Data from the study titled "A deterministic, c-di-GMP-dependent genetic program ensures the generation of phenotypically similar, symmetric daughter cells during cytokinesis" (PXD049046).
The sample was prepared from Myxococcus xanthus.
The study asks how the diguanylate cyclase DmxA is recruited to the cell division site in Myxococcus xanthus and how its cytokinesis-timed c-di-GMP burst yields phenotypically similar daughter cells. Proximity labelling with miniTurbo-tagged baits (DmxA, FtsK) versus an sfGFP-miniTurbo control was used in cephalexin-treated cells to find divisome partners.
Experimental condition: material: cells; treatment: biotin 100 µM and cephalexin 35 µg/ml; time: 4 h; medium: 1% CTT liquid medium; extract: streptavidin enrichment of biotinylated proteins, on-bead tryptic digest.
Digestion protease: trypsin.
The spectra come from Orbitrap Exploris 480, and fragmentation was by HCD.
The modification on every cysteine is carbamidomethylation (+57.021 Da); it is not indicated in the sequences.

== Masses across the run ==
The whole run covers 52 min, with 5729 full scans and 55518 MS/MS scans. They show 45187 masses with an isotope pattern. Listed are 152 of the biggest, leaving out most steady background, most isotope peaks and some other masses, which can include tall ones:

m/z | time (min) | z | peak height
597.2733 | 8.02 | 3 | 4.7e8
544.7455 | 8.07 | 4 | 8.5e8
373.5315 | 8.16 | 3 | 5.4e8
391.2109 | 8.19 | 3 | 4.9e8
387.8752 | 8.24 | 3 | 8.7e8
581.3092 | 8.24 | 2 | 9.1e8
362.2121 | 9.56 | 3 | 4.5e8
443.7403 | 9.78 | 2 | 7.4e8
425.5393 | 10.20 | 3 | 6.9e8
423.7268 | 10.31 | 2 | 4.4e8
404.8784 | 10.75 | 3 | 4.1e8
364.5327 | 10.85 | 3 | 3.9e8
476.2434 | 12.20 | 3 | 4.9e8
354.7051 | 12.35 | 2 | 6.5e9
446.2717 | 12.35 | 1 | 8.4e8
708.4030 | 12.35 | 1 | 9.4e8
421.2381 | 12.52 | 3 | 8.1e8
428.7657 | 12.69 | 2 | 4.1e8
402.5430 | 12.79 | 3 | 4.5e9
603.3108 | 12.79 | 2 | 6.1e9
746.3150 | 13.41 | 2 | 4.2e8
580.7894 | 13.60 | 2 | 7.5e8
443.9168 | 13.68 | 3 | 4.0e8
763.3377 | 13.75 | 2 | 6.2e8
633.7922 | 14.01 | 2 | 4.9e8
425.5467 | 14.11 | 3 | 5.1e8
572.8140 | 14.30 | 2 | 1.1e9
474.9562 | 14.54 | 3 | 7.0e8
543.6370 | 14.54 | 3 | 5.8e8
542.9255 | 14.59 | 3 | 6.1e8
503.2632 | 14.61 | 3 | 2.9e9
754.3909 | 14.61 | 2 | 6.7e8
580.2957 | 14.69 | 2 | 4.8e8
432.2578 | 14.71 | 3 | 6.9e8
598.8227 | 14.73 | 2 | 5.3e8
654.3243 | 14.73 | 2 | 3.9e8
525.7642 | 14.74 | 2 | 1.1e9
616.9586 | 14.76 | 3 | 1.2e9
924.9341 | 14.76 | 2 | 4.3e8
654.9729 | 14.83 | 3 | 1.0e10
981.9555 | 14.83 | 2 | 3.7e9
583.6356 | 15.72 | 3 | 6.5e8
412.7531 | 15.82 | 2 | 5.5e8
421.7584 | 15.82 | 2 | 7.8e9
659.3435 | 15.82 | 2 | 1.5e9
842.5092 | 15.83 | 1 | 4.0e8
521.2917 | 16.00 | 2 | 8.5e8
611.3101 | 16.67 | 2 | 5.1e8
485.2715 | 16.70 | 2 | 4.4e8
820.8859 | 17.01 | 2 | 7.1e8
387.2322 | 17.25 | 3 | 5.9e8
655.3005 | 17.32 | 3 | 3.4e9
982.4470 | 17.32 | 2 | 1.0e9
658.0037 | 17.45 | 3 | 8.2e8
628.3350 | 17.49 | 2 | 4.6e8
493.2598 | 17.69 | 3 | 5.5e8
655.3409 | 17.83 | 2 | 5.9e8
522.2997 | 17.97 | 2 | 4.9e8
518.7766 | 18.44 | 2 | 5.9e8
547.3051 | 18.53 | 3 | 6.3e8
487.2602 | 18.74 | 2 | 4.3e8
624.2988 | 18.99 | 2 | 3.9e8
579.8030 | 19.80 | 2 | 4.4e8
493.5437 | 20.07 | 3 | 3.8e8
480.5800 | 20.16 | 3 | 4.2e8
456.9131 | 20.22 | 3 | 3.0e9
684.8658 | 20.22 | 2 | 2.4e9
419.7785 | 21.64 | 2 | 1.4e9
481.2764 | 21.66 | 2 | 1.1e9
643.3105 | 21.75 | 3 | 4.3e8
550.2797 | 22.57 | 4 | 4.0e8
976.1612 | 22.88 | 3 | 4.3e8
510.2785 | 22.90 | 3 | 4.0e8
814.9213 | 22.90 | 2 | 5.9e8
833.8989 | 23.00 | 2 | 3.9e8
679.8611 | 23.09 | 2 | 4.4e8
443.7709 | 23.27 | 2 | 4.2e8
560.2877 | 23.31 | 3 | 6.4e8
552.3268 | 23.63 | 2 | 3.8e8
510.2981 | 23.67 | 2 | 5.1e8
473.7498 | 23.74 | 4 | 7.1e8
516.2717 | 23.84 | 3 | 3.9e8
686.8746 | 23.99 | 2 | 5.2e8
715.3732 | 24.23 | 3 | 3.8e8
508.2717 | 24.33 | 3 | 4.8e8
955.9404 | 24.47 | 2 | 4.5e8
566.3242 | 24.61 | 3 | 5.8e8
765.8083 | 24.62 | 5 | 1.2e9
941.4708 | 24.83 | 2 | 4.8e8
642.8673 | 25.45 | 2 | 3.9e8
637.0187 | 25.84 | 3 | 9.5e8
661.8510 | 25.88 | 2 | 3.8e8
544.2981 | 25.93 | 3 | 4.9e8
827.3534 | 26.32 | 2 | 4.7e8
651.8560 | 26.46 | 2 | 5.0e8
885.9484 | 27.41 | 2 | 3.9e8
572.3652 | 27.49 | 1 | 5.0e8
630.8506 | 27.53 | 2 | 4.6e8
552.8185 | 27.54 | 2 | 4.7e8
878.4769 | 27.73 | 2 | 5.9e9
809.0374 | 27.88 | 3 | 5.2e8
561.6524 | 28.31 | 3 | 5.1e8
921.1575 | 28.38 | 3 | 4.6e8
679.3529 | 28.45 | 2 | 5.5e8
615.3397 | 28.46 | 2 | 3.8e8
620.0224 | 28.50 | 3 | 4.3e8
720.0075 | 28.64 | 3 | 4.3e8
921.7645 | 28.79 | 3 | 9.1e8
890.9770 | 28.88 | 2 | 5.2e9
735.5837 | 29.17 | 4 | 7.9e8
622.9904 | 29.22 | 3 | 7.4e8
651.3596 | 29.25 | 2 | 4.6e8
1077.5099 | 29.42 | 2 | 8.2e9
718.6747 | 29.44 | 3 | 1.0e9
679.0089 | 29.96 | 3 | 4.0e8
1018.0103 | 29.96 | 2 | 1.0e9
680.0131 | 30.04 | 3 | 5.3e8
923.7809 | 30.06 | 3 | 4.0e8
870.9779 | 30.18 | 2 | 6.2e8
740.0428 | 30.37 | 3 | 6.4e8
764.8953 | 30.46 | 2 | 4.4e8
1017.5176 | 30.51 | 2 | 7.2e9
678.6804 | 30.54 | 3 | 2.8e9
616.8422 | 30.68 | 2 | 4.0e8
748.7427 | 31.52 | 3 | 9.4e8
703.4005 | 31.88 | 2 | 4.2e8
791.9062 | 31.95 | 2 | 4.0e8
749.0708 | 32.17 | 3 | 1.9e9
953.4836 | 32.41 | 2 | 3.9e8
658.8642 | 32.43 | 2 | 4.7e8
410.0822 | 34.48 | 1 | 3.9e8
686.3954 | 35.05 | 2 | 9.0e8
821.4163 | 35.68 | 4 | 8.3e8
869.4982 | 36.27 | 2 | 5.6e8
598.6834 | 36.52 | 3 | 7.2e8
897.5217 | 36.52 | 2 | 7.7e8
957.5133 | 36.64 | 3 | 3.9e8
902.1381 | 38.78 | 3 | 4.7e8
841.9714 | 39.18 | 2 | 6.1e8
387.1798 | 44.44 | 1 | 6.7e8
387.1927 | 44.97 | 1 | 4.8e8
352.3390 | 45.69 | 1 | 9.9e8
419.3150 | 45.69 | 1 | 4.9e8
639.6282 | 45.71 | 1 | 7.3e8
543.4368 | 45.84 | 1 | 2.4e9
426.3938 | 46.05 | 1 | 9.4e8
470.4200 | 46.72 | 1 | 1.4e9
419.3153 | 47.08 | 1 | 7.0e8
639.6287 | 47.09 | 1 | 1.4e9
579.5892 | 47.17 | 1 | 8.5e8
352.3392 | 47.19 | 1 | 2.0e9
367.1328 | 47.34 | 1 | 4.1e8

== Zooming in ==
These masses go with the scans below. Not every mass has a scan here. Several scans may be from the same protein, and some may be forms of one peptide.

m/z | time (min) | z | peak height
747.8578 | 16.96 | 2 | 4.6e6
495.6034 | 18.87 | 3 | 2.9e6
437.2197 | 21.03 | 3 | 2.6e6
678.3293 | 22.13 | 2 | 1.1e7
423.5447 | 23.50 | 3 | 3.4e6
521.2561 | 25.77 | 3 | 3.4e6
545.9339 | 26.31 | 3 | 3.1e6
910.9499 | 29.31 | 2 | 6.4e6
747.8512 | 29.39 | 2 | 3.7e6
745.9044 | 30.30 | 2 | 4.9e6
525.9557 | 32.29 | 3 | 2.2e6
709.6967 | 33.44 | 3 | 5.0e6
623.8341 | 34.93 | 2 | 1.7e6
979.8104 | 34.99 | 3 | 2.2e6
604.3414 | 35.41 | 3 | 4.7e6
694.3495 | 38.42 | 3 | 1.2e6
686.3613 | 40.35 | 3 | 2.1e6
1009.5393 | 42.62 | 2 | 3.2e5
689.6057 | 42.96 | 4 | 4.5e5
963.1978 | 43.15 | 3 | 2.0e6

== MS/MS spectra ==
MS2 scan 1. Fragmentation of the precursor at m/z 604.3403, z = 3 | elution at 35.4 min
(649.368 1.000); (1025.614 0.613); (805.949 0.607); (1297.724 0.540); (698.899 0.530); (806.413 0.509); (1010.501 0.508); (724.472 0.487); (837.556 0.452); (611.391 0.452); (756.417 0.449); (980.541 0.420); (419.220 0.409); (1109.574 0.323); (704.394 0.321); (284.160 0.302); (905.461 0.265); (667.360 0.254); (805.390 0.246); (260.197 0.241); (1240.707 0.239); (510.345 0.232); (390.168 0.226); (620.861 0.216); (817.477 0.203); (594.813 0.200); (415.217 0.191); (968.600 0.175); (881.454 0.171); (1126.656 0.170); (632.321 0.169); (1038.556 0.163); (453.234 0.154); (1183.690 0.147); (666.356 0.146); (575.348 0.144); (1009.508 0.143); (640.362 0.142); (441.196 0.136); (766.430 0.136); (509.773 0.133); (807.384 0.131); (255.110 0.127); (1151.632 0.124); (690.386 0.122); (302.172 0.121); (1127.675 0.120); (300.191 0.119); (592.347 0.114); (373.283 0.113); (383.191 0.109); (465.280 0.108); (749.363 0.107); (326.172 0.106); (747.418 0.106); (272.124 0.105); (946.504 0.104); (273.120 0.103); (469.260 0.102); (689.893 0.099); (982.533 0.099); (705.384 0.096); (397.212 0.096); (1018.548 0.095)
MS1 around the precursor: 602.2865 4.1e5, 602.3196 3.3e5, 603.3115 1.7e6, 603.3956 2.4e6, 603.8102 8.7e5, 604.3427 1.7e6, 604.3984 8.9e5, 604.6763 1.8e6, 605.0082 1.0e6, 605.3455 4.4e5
Fragment matches: 260.197 is y2, 373.283 is y3, 510.345 is y4, 611.391 is y5, 724.472 is y6, 837.556 is y7, 968.600 is y8, 1025.614 is y9, 1126.656 is y10, 1183.690 is y11, 592.347 is y11^2+, 1240.707 is y12, 620.861 is y12^2+, 1297.724 is y13, 649.368 is y13^2+, 698.899 is y14^2+, 756.417 is y15^2+, 805.949 is y16^2+, 300.191 is b3, 415.217 is b4, 640.362 is y13-18^2+, 689.893 is y14-18^2+, 690.386 is y14-17^2+, 747.418 is y15-18^2+, 397.212 is b4-18, 272.124 is int. DVG, 273.120 is int. GGGT, 465.280 is int. LLTH
Possible sequences: {"SIVDVGGGTGMLLTHILK": "confident, 99%"}

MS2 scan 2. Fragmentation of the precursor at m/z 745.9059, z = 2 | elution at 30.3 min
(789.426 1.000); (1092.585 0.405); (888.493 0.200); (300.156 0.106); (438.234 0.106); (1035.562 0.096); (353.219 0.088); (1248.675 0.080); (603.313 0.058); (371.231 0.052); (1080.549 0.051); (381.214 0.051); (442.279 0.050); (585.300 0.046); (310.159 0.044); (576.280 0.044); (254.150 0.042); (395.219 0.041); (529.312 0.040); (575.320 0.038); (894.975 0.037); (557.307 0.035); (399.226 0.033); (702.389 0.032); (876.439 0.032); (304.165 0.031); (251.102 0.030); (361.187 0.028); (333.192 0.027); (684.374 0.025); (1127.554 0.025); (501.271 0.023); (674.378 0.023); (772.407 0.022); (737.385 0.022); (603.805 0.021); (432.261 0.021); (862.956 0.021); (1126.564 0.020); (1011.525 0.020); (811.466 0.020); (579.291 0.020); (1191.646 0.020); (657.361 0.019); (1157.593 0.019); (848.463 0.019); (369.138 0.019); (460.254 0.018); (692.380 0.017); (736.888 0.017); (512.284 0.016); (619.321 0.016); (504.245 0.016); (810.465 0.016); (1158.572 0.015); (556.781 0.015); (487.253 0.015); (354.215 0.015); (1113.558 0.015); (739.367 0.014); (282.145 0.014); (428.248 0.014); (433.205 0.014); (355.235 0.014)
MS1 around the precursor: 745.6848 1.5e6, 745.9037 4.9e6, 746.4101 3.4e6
Fragment matches: 442.279 is y4, 529.312 is y5, 692.380 is y6, 789.426 is y7, 395.219 is y7^2+, 888.493 is y8, 1035.562 is y9, 1092.585 is y10, 1191.646 is y11, 1248.675 is y12, 300.156 is b3, 399.226 is b4, 603.313 is b6, 702.389 is b7, 512.284 is y5-17, 772.407 is y7-17, 282.145 is b3-18, 381.214 is b4-18, 438.234 is b5-18, 585.300 is b6-18, 684.374 is b7-18, 371.231 is a4, 575.320 is a6, 736.888 is precursor-18^2+, 737.385 is precursor-17^2+, 251.102 is int. YS, 304.165 is int. VGF, 361.187 is int. GVGF
Possible sequences: {"ELGVGFVPYSPLGR": "confident, 99%"}

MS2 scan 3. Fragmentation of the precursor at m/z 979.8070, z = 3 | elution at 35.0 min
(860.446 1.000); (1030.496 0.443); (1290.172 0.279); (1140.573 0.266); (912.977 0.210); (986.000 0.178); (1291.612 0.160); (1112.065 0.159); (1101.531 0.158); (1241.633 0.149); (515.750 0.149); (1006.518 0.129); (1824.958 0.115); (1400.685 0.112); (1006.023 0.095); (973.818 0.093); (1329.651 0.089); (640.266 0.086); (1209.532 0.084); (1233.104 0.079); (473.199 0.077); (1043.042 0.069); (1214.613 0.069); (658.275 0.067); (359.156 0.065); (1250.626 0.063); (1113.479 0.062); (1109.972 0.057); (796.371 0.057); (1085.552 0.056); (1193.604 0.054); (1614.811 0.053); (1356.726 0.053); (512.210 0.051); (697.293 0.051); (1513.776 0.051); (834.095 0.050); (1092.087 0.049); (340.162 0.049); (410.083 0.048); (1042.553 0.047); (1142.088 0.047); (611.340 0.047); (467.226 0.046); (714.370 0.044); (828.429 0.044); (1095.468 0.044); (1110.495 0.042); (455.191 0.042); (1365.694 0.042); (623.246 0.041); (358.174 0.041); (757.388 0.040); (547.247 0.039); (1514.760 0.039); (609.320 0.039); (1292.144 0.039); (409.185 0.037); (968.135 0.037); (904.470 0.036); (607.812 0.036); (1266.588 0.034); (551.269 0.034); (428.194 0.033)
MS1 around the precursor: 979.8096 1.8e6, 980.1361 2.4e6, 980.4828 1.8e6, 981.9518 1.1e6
Fragment matches: 796.371 is y6, 467.226 is y7^2+, 1030.496 is y8, 515.750 is y8^2+, 1101.531 is y9, 551.269 is y9^2+, 1214.613 is y10, 607.812 is y10^2+, 1329.651 is y11, 1400.685 is y12, 1513.776 is y13, 757.388 is y13^2+, 1614.811 is y14, 1824.958 is y16, 912.977 is y16^2+, 1006.023 is y17^2+, 1112.065 is y19^2+, 1140.573 is y20^2+, 1233.104 is y22^2+, 358.174 is b4, 473.199 is b5, 658.275 is b7, 1113.479 is b11, 904.470 is y16-17^2+, 340.162 is b4-18, 455.191 is b5-18, 512.210 is b6-18, 640.266 is b7-18, 697.293 is b8-18, 1095.468 is b11-18, 973.818 is precursor-18^3+, 611.340 is int. PLTLAD, 1006.518 is y17^2+ iso1
Possible sequences: {"AGTQDGQGPDWPLTLADLAPHYETVER": "confident, 99%"}

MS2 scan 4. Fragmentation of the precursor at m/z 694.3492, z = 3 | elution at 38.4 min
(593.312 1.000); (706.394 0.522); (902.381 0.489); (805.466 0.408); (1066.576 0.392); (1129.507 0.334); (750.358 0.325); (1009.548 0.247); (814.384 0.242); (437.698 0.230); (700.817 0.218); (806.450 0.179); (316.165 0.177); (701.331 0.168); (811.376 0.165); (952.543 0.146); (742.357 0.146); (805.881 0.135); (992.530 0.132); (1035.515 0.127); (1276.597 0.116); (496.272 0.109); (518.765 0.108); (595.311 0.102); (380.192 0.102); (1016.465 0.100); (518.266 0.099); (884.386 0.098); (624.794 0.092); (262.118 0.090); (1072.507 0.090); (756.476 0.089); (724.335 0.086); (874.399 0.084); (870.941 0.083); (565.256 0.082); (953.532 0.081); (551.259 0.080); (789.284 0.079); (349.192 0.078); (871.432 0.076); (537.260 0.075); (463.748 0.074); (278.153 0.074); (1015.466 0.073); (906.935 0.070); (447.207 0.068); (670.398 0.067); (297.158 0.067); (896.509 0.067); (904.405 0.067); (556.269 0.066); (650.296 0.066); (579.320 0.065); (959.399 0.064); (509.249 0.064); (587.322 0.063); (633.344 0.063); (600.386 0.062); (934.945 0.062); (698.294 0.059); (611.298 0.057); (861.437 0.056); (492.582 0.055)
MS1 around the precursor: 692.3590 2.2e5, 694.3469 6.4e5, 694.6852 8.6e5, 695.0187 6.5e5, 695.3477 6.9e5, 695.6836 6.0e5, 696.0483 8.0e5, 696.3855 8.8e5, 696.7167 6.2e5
Fragment matches: 278.153 is y2, 349.192 is y3, 593.312 is y5, 297.158 is y5^2+, 706.394 is y6, 805.466 is y7, 952.543 is y8, 1009.548 is y9, 1066.576 is y10, 742.357 is b7, 902.381 is b8, 1015.466 is b9, 1072.507 is b10, 1129.507 is b11, 565.256 is b11^2+, 1276.597 is b12, 992.530 is y9-17, 724.335 is b7-18, 884.386 is b8-18, 262.118 is int. GGF, 316.165 is int. PFA, 447.207 is int. PFAM
Possible sequences: {"IGFHTDACLGGFVLPFAMK": "confident, 99%"}

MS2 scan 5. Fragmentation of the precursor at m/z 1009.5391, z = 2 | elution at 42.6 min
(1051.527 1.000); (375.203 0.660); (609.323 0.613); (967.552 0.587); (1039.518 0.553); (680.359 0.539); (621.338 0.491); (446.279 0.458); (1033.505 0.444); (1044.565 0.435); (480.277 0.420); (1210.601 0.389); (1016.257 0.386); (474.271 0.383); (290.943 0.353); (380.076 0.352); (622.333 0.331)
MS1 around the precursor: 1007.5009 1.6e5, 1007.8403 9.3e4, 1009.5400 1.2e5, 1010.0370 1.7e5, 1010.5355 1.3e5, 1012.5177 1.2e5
Fragment matches: 967.552 is y10, 375.203 is b3, 474.271 is b4, 621.338 is b5, 1051.527 is b9, 446.279 is a4, 609.323 is int. PPSVVE
Possible sequences: {"LFNVFPTTMPPSVVEAVVA": "tentative, 60%", "anything else": "tentative, 40%"}

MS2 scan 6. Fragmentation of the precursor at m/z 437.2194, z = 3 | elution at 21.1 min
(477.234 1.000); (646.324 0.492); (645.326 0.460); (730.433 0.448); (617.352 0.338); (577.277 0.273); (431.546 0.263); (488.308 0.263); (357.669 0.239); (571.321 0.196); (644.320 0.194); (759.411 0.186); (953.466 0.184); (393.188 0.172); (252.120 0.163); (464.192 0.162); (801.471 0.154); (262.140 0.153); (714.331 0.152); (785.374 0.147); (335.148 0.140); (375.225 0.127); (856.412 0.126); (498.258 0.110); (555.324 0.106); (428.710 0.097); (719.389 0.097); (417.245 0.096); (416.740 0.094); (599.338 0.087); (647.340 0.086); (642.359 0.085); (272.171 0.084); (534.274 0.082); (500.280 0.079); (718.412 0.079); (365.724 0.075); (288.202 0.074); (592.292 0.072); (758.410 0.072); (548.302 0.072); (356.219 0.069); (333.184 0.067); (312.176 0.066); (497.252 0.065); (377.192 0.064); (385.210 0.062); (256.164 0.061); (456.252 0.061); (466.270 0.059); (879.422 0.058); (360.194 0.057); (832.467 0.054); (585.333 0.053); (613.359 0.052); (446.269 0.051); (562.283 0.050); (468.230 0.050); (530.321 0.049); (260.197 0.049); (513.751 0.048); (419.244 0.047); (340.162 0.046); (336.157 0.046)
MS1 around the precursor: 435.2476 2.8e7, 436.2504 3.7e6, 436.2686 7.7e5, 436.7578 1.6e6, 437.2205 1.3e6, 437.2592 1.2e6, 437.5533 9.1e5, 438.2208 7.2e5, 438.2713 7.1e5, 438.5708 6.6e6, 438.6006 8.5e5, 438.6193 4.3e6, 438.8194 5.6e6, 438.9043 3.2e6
Fragment matches: 335.148 is y2, 464.192 is y3, 577.277 is y4, 714.331 is y5, 357.669 is y5^2+, 785.374 is y6, 393.188 is y6^2+, 856.412 is y7, 428.710 is y7^2+, 953.466 is y8, 477.234 is y8^2+, 562.283 is y10^2+, 468.230 is y8-18^2+, 431.546 is precursor-17^3+, 377.192 is int. PAAH
Possible sequences: {"WGIPAAHIECR": "confident, 99%"}

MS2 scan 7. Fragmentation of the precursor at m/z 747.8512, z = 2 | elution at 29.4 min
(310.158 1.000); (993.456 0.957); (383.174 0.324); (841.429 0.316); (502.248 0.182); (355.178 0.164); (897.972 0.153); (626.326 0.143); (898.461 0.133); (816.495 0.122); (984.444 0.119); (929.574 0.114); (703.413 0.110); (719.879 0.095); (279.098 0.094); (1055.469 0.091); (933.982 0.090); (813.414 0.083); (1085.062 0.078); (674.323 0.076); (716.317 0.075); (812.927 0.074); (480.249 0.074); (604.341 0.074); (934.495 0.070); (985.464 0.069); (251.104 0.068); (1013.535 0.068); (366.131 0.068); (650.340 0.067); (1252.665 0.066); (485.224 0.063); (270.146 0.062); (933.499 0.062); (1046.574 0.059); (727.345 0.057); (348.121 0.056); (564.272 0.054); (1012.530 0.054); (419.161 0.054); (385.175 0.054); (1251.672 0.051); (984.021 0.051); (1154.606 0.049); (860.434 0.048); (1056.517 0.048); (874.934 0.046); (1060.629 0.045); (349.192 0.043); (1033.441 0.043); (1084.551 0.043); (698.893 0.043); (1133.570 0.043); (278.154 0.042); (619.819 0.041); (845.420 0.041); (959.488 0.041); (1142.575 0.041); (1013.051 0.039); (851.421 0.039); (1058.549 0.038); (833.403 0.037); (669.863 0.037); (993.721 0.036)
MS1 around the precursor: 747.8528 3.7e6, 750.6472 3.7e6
Fragment matches: 278.154 is y2, 349.192 is y3, 650.340 is y6, 993.456 is y9, 674.323 is y10^2+, 502.248 is b2, 1033.441 is b7, 485.224 is b2-17
Possible sequences: {"FK(bio)PMDMGLAMK": "fairly confident, 90%"}

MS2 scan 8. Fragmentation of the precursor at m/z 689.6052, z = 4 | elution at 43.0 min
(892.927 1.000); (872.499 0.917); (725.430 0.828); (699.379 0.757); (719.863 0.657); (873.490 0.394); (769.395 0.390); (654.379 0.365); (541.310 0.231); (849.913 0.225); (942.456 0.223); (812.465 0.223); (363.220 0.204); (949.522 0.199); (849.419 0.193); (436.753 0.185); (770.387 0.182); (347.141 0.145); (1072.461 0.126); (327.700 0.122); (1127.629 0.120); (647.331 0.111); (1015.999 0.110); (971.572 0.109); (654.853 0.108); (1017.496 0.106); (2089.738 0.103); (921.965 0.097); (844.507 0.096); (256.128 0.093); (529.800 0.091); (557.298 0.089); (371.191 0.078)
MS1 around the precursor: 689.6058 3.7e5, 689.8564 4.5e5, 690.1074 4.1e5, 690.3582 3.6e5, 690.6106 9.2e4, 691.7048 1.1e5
Fragment matches: 699.379 is y6, 812.465 is y7, 949.522 is y8, 719.863 is y13^2+, 769.395 is y14^2+, 849.419 is y15^2+, 892.927 is y16^2+, 942.456 is y17^2+, 1015.999 is y18^2+, 541.310 is b5, 327.700 is b6^2+, 725.430 is b7, 363.220 is b7^2+, 872.499 is b8, 436.753 is b8^2+, 971.572 is b9, 529.800 is b10^2+, 844.507 is a8, 347.141 is int. VSC
Possible sequences: {"RALAELAFVSCVMADTAHLPAEQVR": "fairly confident, 90%"}

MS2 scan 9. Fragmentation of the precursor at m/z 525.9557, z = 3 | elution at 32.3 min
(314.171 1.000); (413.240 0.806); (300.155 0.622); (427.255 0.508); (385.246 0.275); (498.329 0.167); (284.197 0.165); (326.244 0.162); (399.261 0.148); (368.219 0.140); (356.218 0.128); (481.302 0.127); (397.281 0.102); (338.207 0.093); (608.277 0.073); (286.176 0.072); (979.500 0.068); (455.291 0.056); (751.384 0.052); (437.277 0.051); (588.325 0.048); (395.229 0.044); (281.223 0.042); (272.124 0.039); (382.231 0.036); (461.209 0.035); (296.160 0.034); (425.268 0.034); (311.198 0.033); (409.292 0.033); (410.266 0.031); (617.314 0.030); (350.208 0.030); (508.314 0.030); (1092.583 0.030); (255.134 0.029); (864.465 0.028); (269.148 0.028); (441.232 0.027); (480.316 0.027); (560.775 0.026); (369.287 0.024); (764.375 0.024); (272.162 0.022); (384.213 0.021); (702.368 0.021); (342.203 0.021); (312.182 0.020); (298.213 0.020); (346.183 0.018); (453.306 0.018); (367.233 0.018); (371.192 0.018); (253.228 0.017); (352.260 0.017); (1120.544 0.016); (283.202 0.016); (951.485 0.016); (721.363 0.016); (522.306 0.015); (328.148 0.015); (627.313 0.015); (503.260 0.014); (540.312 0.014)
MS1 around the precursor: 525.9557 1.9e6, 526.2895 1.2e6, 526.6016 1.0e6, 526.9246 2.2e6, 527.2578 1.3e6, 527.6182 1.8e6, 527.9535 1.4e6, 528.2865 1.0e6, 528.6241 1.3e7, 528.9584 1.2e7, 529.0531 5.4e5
Fragment matches: 312.182 is y2, 425.268 is y3, 588.325 is y4, 751.384 is y5, 864.465 is y6, 979.500 is y7, 1092.583 is y8
Possible sequences: {"LGVDVIDLYYLHR": "fairly confident, 90%"}
Another precursor seems to contribute: SSGLLDLQHAFFDK (3+), giving 627.313 is y5, 764.375 is y6, 951.485 is b9, 1120.544 is y9

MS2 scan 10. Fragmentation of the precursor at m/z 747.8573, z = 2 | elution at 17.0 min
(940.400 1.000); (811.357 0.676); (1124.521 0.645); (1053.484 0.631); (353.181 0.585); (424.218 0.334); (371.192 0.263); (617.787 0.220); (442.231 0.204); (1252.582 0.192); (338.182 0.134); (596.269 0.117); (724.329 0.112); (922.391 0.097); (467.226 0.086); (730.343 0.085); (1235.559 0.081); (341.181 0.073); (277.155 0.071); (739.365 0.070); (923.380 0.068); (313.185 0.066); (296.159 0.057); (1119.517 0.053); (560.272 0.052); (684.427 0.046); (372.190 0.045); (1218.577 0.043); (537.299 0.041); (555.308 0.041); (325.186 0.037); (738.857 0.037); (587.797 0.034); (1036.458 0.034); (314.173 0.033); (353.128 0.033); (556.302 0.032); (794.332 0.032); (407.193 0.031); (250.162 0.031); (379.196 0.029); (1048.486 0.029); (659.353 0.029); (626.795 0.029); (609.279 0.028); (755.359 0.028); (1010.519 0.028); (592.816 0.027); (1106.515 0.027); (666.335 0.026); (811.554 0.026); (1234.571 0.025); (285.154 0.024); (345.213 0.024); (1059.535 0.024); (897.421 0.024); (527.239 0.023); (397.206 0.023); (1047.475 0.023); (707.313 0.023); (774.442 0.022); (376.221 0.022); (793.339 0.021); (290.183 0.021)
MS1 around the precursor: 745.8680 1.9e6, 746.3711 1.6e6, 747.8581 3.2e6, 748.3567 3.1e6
Fragment matches: 338.182 is y2, 467.226 is y3, 596.269 is y4, 724.329 is y5, 811.357 is y6, 940.400 is y7, 1053.484 is y8, 527.239 is y8^2+, 1124.521 is y9, 1252.582 is y10, 626.795 is y10^2+, 371.192 is b3, 442.231 is b4, 555.308 is b5, 793.339 is y6-18, 794.332 is y6-17, 922.391 is y7-18, 923.380 is y7-17, 1036.458 is y8-17, 1106.515 is y9-18, 1234.571 is y10-18, 1235.559 is y10-17, 617.787 is y10-18^2+, 353.181 is b3-18, 424.218 is b4-18, 537.299 is b5-18, 738.857 is precursor-18^2+, 296.159 is int. ALE-18, 313.185 is int. LQA, 314.173 is int. ALE
Possible sequences: {"ELQALESQEEYR": "confident, 99%"}

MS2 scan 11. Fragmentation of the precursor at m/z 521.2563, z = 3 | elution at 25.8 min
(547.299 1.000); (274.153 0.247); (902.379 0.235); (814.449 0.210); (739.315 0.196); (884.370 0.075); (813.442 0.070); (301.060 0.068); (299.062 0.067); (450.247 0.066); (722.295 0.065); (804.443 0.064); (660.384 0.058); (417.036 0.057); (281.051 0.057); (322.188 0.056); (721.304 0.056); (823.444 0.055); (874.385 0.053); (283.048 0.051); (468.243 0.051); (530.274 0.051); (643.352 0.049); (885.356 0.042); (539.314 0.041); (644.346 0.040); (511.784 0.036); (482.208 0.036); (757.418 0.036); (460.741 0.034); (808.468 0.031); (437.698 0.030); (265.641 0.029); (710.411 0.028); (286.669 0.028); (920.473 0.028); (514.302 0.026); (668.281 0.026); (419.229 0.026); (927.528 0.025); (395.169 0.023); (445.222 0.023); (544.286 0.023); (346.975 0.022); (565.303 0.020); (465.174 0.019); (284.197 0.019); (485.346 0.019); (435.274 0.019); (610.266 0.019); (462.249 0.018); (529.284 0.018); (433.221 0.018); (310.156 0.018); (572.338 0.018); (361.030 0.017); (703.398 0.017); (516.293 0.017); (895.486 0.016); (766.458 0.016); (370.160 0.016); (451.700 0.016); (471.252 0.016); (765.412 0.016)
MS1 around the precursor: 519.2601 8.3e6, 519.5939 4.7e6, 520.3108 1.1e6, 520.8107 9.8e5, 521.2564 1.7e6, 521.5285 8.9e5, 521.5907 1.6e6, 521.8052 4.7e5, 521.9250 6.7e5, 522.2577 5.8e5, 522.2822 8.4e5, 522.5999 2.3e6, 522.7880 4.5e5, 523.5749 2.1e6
Fragment matches: 322.188 is y2, 450.247 is y3, 547.299 is y4, 274.153 is y4^2+, 660.384 is y5, 823.444 is y6, 395.169 is b3, 668.281 is b5, 739.315 is b6, 370.160 is b6^2+, 902.379 is b7, 451.700 is b7^2+, 433.221 is y3-17, 530.274 is y4-17, 265.641 is y4-17^2+, 643.352 is y5-17, 465.174 is b4-17, 721.304 is b6-18, 722.295 is b6-17, 884.370 is b7-18, 885.356 is b7-17, 874.385 is a7
Possible sequences: {"QEHSWAYIPQFR": "confident, 99%"}

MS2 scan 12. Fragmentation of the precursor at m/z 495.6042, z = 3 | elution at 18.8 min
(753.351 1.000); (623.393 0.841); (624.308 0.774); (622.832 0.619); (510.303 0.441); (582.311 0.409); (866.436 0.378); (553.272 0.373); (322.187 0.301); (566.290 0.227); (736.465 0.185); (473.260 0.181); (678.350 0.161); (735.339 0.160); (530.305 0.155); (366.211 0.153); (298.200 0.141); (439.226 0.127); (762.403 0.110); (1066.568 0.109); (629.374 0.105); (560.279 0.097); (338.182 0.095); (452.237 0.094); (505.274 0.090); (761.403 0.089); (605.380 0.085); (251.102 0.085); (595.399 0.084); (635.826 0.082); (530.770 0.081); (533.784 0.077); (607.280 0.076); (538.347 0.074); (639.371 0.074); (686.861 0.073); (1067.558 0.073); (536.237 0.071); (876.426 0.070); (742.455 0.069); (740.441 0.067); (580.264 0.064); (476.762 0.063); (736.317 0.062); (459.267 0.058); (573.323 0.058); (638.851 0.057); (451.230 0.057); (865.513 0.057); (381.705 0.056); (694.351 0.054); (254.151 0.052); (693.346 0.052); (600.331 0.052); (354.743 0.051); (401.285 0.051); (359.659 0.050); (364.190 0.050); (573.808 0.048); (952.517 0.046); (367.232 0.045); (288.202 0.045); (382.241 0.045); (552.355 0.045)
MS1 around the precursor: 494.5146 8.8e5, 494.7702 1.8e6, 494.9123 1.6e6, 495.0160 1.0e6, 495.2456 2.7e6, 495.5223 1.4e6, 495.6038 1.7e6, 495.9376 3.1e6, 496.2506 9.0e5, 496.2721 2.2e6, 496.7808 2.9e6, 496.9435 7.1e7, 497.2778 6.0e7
Fragment matches: 288.202 is y2, 401.285 is y3, 538.347 is y4, 740.441 is y6, 952.517 is y8, 476.762 is y8^2+, 505.274 is y9^2+, 1066.568 is y10, 533.784 is y10^2+, 582.311 is y11^2+, 638.851 is y12^2+, 322.187 is b3
Possible sequences: {"AHLPGGPDTTHLLR": "fairly confident, 90%"}

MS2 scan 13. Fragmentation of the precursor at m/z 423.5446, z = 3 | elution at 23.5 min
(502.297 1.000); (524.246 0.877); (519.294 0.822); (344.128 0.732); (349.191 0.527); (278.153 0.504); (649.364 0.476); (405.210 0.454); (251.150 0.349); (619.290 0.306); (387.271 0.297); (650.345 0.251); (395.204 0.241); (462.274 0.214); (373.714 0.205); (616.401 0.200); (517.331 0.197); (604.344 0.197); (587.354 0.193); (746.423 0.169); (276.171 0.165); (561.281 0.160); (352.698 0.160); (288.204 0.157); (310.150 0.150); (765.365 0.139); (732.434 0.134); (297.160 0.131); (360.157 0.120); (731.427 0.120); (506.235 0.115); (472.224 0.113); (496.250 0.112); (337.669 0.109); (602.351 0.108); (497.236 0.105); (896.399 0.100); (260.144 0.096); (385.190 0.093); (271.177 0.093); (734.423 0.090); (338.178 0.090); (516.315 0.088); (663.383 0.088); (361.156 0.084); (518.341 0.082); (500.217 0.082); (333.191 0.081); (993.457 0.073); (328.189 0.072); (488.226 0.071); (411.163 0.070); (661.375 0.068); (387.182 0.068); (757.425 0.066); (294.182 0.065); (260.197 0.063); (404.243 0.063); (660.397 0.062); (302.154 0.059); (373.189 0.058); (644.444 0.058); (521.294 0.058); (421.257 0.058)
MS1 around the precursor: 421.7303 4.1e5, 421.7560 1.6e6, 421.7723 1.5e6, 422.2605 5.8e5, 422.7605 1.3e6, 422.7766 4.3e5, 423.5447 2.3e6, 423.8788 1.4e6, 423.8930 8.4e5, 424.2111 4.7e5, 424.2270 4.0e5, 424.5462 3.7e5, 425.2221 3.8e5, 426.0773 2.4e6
Against scan 7, this peptide measures about 226.08 Da lighter. Recurring here: that scan's y2, y3, y6 and y9. Moved by the same mass, divided by the ion's charge: that scan's b2 to 276.171, y10^2+ to 561.281.
Fragment matches: 278.153 is y2, 349.191 is y3, 462.274 is y4, 519.294 is y5, 650.345 is y6, 765.365 is y7, 896.399 is y8, 993.457 is y9, 497.236 is y9^2+, 561.281 is y10^2+, 276.171 is b2, 619.290 is b5, 310.150 is b5^2+, 496.250 is b9^2+, 260.144 is y2-18, 488.226 is y9-18^2+, 302.154 is int. MGL, 344.128 is int. PMD, 373.189 is int. MGLA, 472.224 is int. KPMD
Possible sequences: {"FKPMDMGLAMK": "confident, 99%"}
Another precursor seems to contribute: HISGEPFDVLR (3+), giving 251.150 is b2, 288.204 is y2, 387.271 is y3, 395.204 is b4, 502.297 is y4, 524.246 is b5, 649.364 is y5, 746.423 is y6

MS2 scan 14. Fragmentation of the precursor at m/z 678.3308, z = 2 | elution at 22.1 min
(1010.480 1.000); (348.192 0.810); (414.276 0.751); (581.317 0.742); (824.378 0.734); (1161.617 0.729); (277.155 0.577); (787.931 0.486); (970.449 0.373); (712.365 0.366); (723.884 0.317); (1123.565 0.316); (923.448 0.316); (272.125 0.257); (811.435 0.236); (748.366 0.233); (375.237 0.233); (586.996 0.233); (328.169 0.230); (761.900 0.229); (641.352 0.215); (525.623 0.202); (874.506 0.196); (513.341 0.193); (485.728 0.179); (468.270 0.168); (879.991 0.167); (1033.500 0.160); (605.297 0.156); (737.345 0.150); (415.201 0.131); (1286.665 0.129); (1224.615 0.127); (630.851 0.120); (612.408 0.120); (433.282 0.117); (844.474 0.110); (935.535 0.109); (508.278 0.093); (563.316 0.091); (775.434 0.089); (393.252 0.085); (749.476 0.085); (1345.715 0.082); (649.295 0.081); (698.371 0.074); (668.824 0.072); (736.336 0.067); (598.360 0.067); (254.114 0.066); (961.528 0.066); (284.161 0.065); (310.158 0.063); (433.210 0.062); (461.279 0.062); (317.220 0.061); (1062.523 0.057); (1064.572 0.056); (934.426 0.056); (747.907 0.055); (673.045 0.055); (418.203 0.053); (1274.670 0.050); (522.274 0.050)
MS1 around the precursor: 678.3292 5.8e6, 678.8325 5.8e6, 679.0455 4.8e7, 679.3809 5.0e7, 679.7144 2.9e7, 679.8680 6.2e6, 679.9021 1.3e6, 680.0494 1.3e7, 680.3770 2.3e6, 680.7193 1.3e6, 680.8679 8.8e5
Fragment matches: 393.252 is y3, 508.278 is y4, 737.345 is y6, 824.378 is y7, 923.448 is y8, 1010.480 is y9, 1123.565 is y10, 1224.615 is y11, 433.210 is b4, 375.237 is y3-18, 605.297 is y5-18, 328.169 is b3-18, 415.201 is b4-18
Possible sequences: {"MTISVSNDDFVK": "confident, 99%"}
Another precursor seems to contribute: LYAIKGEVPEGEHVVPLGK (3+), giving 277.155 is b2, 317.220 is y3, 348.192 is b3, 461.279 is b4, 513.341 is y5, 612.408 is y6, 775.434 is b7, 874.506 is b8, 935.535 is y9, 1064.572 is y10, 1286.665 is b12

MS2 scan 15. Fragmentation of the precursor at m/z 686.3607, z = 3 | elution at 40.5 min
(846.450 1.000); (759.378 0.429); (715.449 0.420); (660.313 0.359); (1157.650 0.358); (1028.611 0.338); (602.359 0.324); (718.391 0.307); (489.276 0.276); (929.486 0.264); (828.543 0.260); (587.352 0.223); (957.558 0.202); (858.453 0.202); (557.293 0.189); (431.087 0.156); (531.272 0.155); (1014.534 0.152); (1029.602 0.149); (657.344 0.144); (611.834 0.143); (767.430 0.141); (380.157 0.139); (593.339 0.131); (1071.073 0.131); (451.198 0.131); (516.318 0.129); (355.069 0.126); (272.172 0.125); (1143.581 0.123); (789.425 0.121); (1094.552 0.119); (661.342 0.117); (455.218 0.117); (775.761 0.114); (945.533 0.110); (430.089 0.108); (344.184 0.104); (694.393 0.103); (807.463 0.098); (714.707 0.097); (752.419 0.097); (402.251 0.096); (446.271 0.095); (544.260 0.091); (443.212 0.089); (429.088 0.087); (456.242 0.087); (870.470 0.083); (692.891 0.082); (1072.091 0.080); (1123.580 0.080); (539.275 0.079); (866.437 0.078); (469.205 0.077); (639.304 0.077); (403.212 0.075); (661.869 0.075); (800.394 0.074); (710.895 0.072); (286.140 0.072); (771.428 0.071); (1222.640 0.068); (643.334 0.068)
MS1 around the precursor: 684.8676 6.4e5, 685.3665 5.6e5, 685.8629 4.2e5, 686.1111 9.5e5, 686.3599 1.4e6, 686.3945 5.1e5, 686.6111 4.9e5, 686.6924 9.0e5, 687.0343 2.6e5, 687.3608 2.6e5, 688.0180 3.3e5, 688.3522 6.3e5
Fragment matches: 516.318 is y4, 587.352 is y5, 718.391 is y6, 789.425 is y7, 846.450 is y8, 945.533 is y9, 456.242 is b4, 557.293 is b5, 767.430 is b7, 771.428 is y7-18, 1143.581 is y11-18, 539.275 is b5-18, 1094.552 is b10-18
Possible sequences: {"LDVQTPIEDTVGAMAELVR": "confident, 99%"}
Another precursor seems to contribute: TLEAEILLSAVGR (2+), giving 344.184 is b3, 489.276 is y5, 544.260 is b5, 602.359 is y6, 657.344 is b6, 715.449 is y7, 1028.611 is y10, 1157.650 is y11

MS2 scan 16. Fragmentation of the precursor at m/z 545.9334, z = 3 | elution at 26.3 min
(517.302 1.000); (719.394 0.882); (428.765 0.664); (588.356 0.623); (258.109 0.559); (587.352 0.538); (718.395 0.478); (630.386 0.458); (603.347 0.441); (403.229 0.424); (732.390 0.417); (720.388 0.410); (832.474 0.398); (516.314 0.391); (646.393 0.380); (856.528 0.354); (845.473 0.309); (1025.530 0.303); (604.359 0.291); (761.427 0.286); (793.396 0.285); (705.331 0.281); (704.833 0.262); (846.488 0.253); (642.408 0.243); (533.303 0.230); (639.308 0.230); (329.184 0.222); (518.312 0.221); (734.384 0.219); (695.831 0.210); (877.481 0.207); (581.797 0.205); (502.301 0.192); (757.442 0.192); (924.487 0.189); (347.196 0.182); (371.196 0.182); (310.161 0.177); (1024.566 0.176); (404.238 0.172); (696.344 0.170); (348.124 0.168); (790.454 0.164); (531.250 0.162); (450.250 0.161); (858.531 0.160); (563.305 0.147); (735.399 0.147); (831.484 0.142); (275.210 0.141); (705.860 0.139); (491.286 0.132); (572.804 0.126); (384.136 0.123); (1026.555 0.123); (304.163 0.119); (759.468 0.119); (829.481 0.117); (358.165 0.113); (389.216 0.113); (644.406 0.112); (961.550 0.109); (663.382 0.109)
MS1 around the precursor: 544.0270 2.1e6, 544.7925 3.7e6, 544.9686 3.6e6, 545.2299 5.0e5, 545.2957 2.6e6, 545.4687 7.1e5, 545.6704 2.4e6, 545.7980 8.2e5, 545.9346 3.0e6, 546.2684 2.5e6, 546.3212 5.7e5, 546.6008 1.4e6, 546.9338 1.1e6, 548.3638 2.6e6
Fragment matches: 347.196 is y3, 517.302 is y5, 630.386 is y6, 761.427 is y7, 924.487 is y8, 1025.530 is y9, 581.797 is y10^2+, 639.308 is y11^2+, 704.833 is y12^2+, 329.184 is y3-18, 572.804 is y10-18^2+, 695.831 is y12-18^2+, 384.136 is int. MDH, 705.331 is y12^2+ iso1
Possible sequences: {"NLMDHTYMLGIEAK": "confident, 99%"}
Another precursor seems to contribute: GAELMALVER (2+), giving 258.109 is b3, 304.163 is y2, 371.196 is b4, 403.229 is y3, 516.314 is y4, 587.352 is y5, 718.395 is y6

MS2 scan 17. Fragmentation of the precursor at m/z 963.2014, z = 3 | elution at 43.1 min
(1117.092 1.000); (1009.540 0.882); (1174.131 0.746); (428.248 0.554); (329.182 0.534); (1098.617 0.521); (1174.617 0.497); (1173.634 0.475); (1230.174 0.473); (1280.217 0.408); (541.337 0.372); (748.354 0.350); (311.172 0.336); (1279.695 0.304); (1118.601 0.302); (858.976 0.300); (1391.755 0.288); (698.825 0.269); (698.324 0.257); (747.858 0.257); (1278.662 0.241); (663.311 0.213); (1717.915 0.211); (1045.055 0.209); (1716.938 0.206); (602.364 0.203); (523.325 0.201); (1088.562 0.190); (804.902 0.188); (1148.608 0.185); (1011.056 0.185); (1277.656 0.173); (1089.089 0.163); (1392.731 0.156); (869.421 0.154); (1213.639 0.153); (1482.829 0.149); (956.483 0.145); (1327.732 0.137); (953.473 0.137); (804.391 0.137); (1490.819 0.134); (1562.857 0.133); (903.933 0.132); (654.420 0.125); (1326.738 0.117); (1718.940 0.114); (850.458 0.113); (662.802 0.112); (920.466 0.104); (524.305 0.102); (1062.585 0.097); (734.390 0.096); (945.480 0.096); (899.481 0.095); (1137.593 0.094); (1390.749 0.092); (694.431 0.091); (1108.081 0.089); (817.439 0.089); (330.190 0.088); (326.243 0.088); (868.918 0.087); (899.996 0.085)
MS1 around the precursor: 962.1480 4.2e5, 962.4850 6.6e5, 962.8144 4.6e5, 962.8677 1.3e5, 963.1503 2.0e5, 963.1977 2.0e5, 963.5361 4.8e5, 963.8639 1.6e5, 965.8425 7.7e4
Fragment matches: 1098.617 is y10, 1213.639 is y11, 1326.738 is y12, 1482.829 is y14, 1716.938 is y16, 858.976 is y16^2+, 1009.540 is y19^2+, 1045.055 is y20^2+, 1088.562 is y21^2+, 1117.092 is y22^2+, 1173.634 is y23^2+, 1230.174 is y24^2+, 1279.695 is y25^2+, 329.182 is b3, 428.248 is b4, 541.337 is b5, 654.420 is b6, 850.458 is y16-17^2+, 1108.081 is y22-18^2+, 1327.732 is y26-17^2+, 311.172 is b3-18, 523.325 is b5-18, 524.305 is b5-17, 326.243 is int. IVL, 1174.131 is y23^2+ iso1
Possible sequences: {"NTIVLIGSAPGFPHGVIDPIEALSEIAR at M+1": "tentative, 45%", "NTIVIIGSAPGFPHGVIDPIEALSEIAR at M+1": "tentative, 45%"}

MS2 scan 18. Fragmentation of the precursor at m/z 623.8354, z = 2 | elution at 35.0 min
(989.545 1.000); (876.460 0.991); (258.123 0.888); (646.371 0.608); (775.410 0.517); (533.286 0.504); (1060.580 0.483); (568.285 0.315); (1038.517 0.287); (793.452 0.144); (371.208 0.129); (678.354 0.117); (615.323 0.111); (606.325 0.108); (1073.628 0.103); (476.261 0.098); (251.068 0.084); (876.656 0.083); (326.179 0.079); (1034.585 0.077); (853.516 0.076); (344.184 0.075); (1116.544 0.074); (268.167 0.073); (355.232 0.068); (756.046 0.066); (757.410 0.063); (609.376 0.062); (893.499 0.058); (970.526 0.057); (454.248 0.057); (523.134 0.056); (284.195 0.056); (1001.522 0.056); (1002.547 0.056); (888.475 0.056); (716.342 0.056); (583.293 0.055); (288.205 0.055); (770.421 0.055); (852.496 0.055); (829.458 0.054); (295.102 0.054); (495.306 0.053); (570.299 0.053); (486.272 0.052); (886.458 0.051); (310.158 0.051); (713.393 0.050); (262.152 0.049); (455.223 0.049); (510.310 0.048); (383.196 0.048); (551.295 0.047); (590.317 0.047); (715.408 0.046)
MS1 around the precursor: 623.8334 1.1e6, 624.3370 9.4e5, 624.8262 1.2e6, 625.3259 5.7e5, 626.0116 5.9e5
Fragment matches: 288.205 is y2, 476.261 is y4, 533.286 is y5, 646.371 is y6, 775.410 is y7, 876.460 is y8, 989.545 is y9, 1060.580 is y10, 258.123 is b2, 371.208 is b3, 486.272 is y9-18^2+, 454.248 is b4-18, 583.293 is b5-18, 615.323 is precursor-17^2+, 344.184 is int. LTE
Possible sequences: {"WALTELGGMLR": "confident, 99%"}

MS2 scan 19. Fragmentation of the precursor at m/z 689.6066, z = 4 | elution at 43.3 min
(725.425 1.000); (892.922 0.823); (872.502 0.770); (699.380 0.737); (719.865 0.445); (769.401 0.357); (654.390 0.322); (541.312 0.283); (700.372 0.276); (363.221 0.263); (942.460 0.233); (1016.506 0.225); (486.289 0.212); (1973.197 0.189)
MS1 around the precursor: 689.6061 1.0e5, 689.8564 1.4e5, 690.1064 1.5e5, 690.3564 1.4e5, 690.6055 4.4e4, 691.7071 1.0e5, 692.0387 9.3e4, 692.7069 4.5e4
Same precursor as scan 8 and at about the same time. The peaks in common include scan 8's b7, b7^2+, b8, y6, y13^2+, y14^2+, y16^2+ and y17^2+.
Fragment matches: 699.380 is y6, 719.865 is y13^2+, 769.401 is y14^2+, 892.922 is y16^2+, 942.460 is y17^2+, 541.312 is b5, 654.390 is b6, 725.425 is b7, 363.221 is b7^2+, 872.502 is b8, 486.289 is b9^2+
Possible sequences: {"RALAELAFVSCVMADTAHLPAEQVR": "fairly confident, 90%"}

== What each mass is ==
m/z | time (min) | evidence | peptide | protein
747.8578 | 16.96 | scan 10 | ELQALESQEEYR | Sphingosine-1-phosphate lyase (Q1D8D2)
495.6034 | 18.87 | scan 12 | AHLPGGPDTTHLLR | pyrB
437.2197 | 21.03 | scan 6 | WGIPAAHIECR | Oxidoreductase (A0AAE6FUU0)
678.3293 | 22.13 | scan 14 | MTISVSNDDFVK | SCP-2 sterol transfer family protein (A0A4Y6B1F3)
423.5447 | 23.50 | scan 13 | FKPMDMGLAMK | SCP-2 sterol transfer family protein (A0A4Y6B1F3)
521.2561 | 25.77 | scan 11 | QEHSWAYIPQFR | Oxidoreductase (A0AAE6FUU0)
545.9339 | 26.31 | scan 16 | NLMDHTYMLGIEAK | Oxidoreductase (A0AAE6FUU0)
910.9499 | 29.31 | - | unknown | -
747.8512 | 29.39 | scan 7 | FK(bio)PMDMGLAMK | SCP-2 sterol transfer family protein (A0A4Y6B1F3)
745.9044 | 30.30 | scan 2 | ELGVGFVPYSPLGR | Oxidoreductase, aldo/keto reductase family (Q1DFJ0)
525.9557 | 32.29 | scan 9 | LGVDVIDLYYLHR | Oxidoreductase, aldo/keto reductase family (Q1DFJ0)
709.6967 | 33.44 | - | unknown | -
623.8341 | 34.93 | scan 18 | WALTELGGMLR | O-methyltransferase (Q1D6G4)
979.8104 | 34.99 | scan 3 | AGTQDGQGPDWPLTLADLAPHYETVER | Oxidoreductase (A0AAE6FUU0)
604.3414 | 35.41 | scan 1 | SIVDVGGGTGMLLTHILK | O-methyltransferase (Q1D6G4)
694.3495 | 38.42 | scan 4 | IGFHTDACLGGFVLPFAMK | Sphingosine-1-phosphate lyase (Q1D8D2)
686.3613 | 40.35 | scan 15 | LDVQTPIEDTVGAMAELVR | Oxidoreductase, aldo/keto reductase family (Q1DFJ0)
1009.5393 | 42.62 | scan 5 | LFNVFPTTMPPSVVEAVVA (uncertain) | O-methyltransferase (Q1D6G4), if the peptide is right
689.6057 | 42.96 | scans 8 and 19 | RALAELAFVSCVMADTAHLPAEQVR | Uncharacterized protein (A0A7Y4IE85)
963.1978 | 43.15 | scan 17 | NTIVLIGSAPGFPHGVIDPIEALSEIAR at M+1 (I or L uncertain) | Sphingosine-1-phosphate lyase (Q1D8D2)

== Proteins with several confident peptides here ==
- Scans 1 and 18: 2 peptides of O-methyltransferase (MXAN_3569, Q1D6G4). These scans cover residues 66-76 and 161-178 of its 326 residues. Scan 5 may belong here too.
- Scans 2, 9 and 15: 3 peptides of Oxidoreductase, aldo/keto reductase family (MXAN_0303, Q1DFJ0). These scans cover residues 114-145 and 195-208 of its 336 residues.
- Scans 3, 6, 11 and 16: 4 peptides of Oxidoreductase (BHS09_00615, A0AAE6FUU0). These scans cover residues 135-161, 303-316, 326-337 and 387-397 of its 507 residues.
- Scans 4, 10 and 17: 3 peptides of Sphingosine-1-phosphate lyase (MXAN_2880, Q1D8D2). These scans cover residues 78-89, 239-266 and 270-288 of its 509 residues.
- Scans 7, 13 and 14: 2 peptides of SCP-2 sterol transfer family protein (BHS09_14285, A0A4Y6B1F3). These scans cover residues 62-73 and 92-102 of its 107 residues.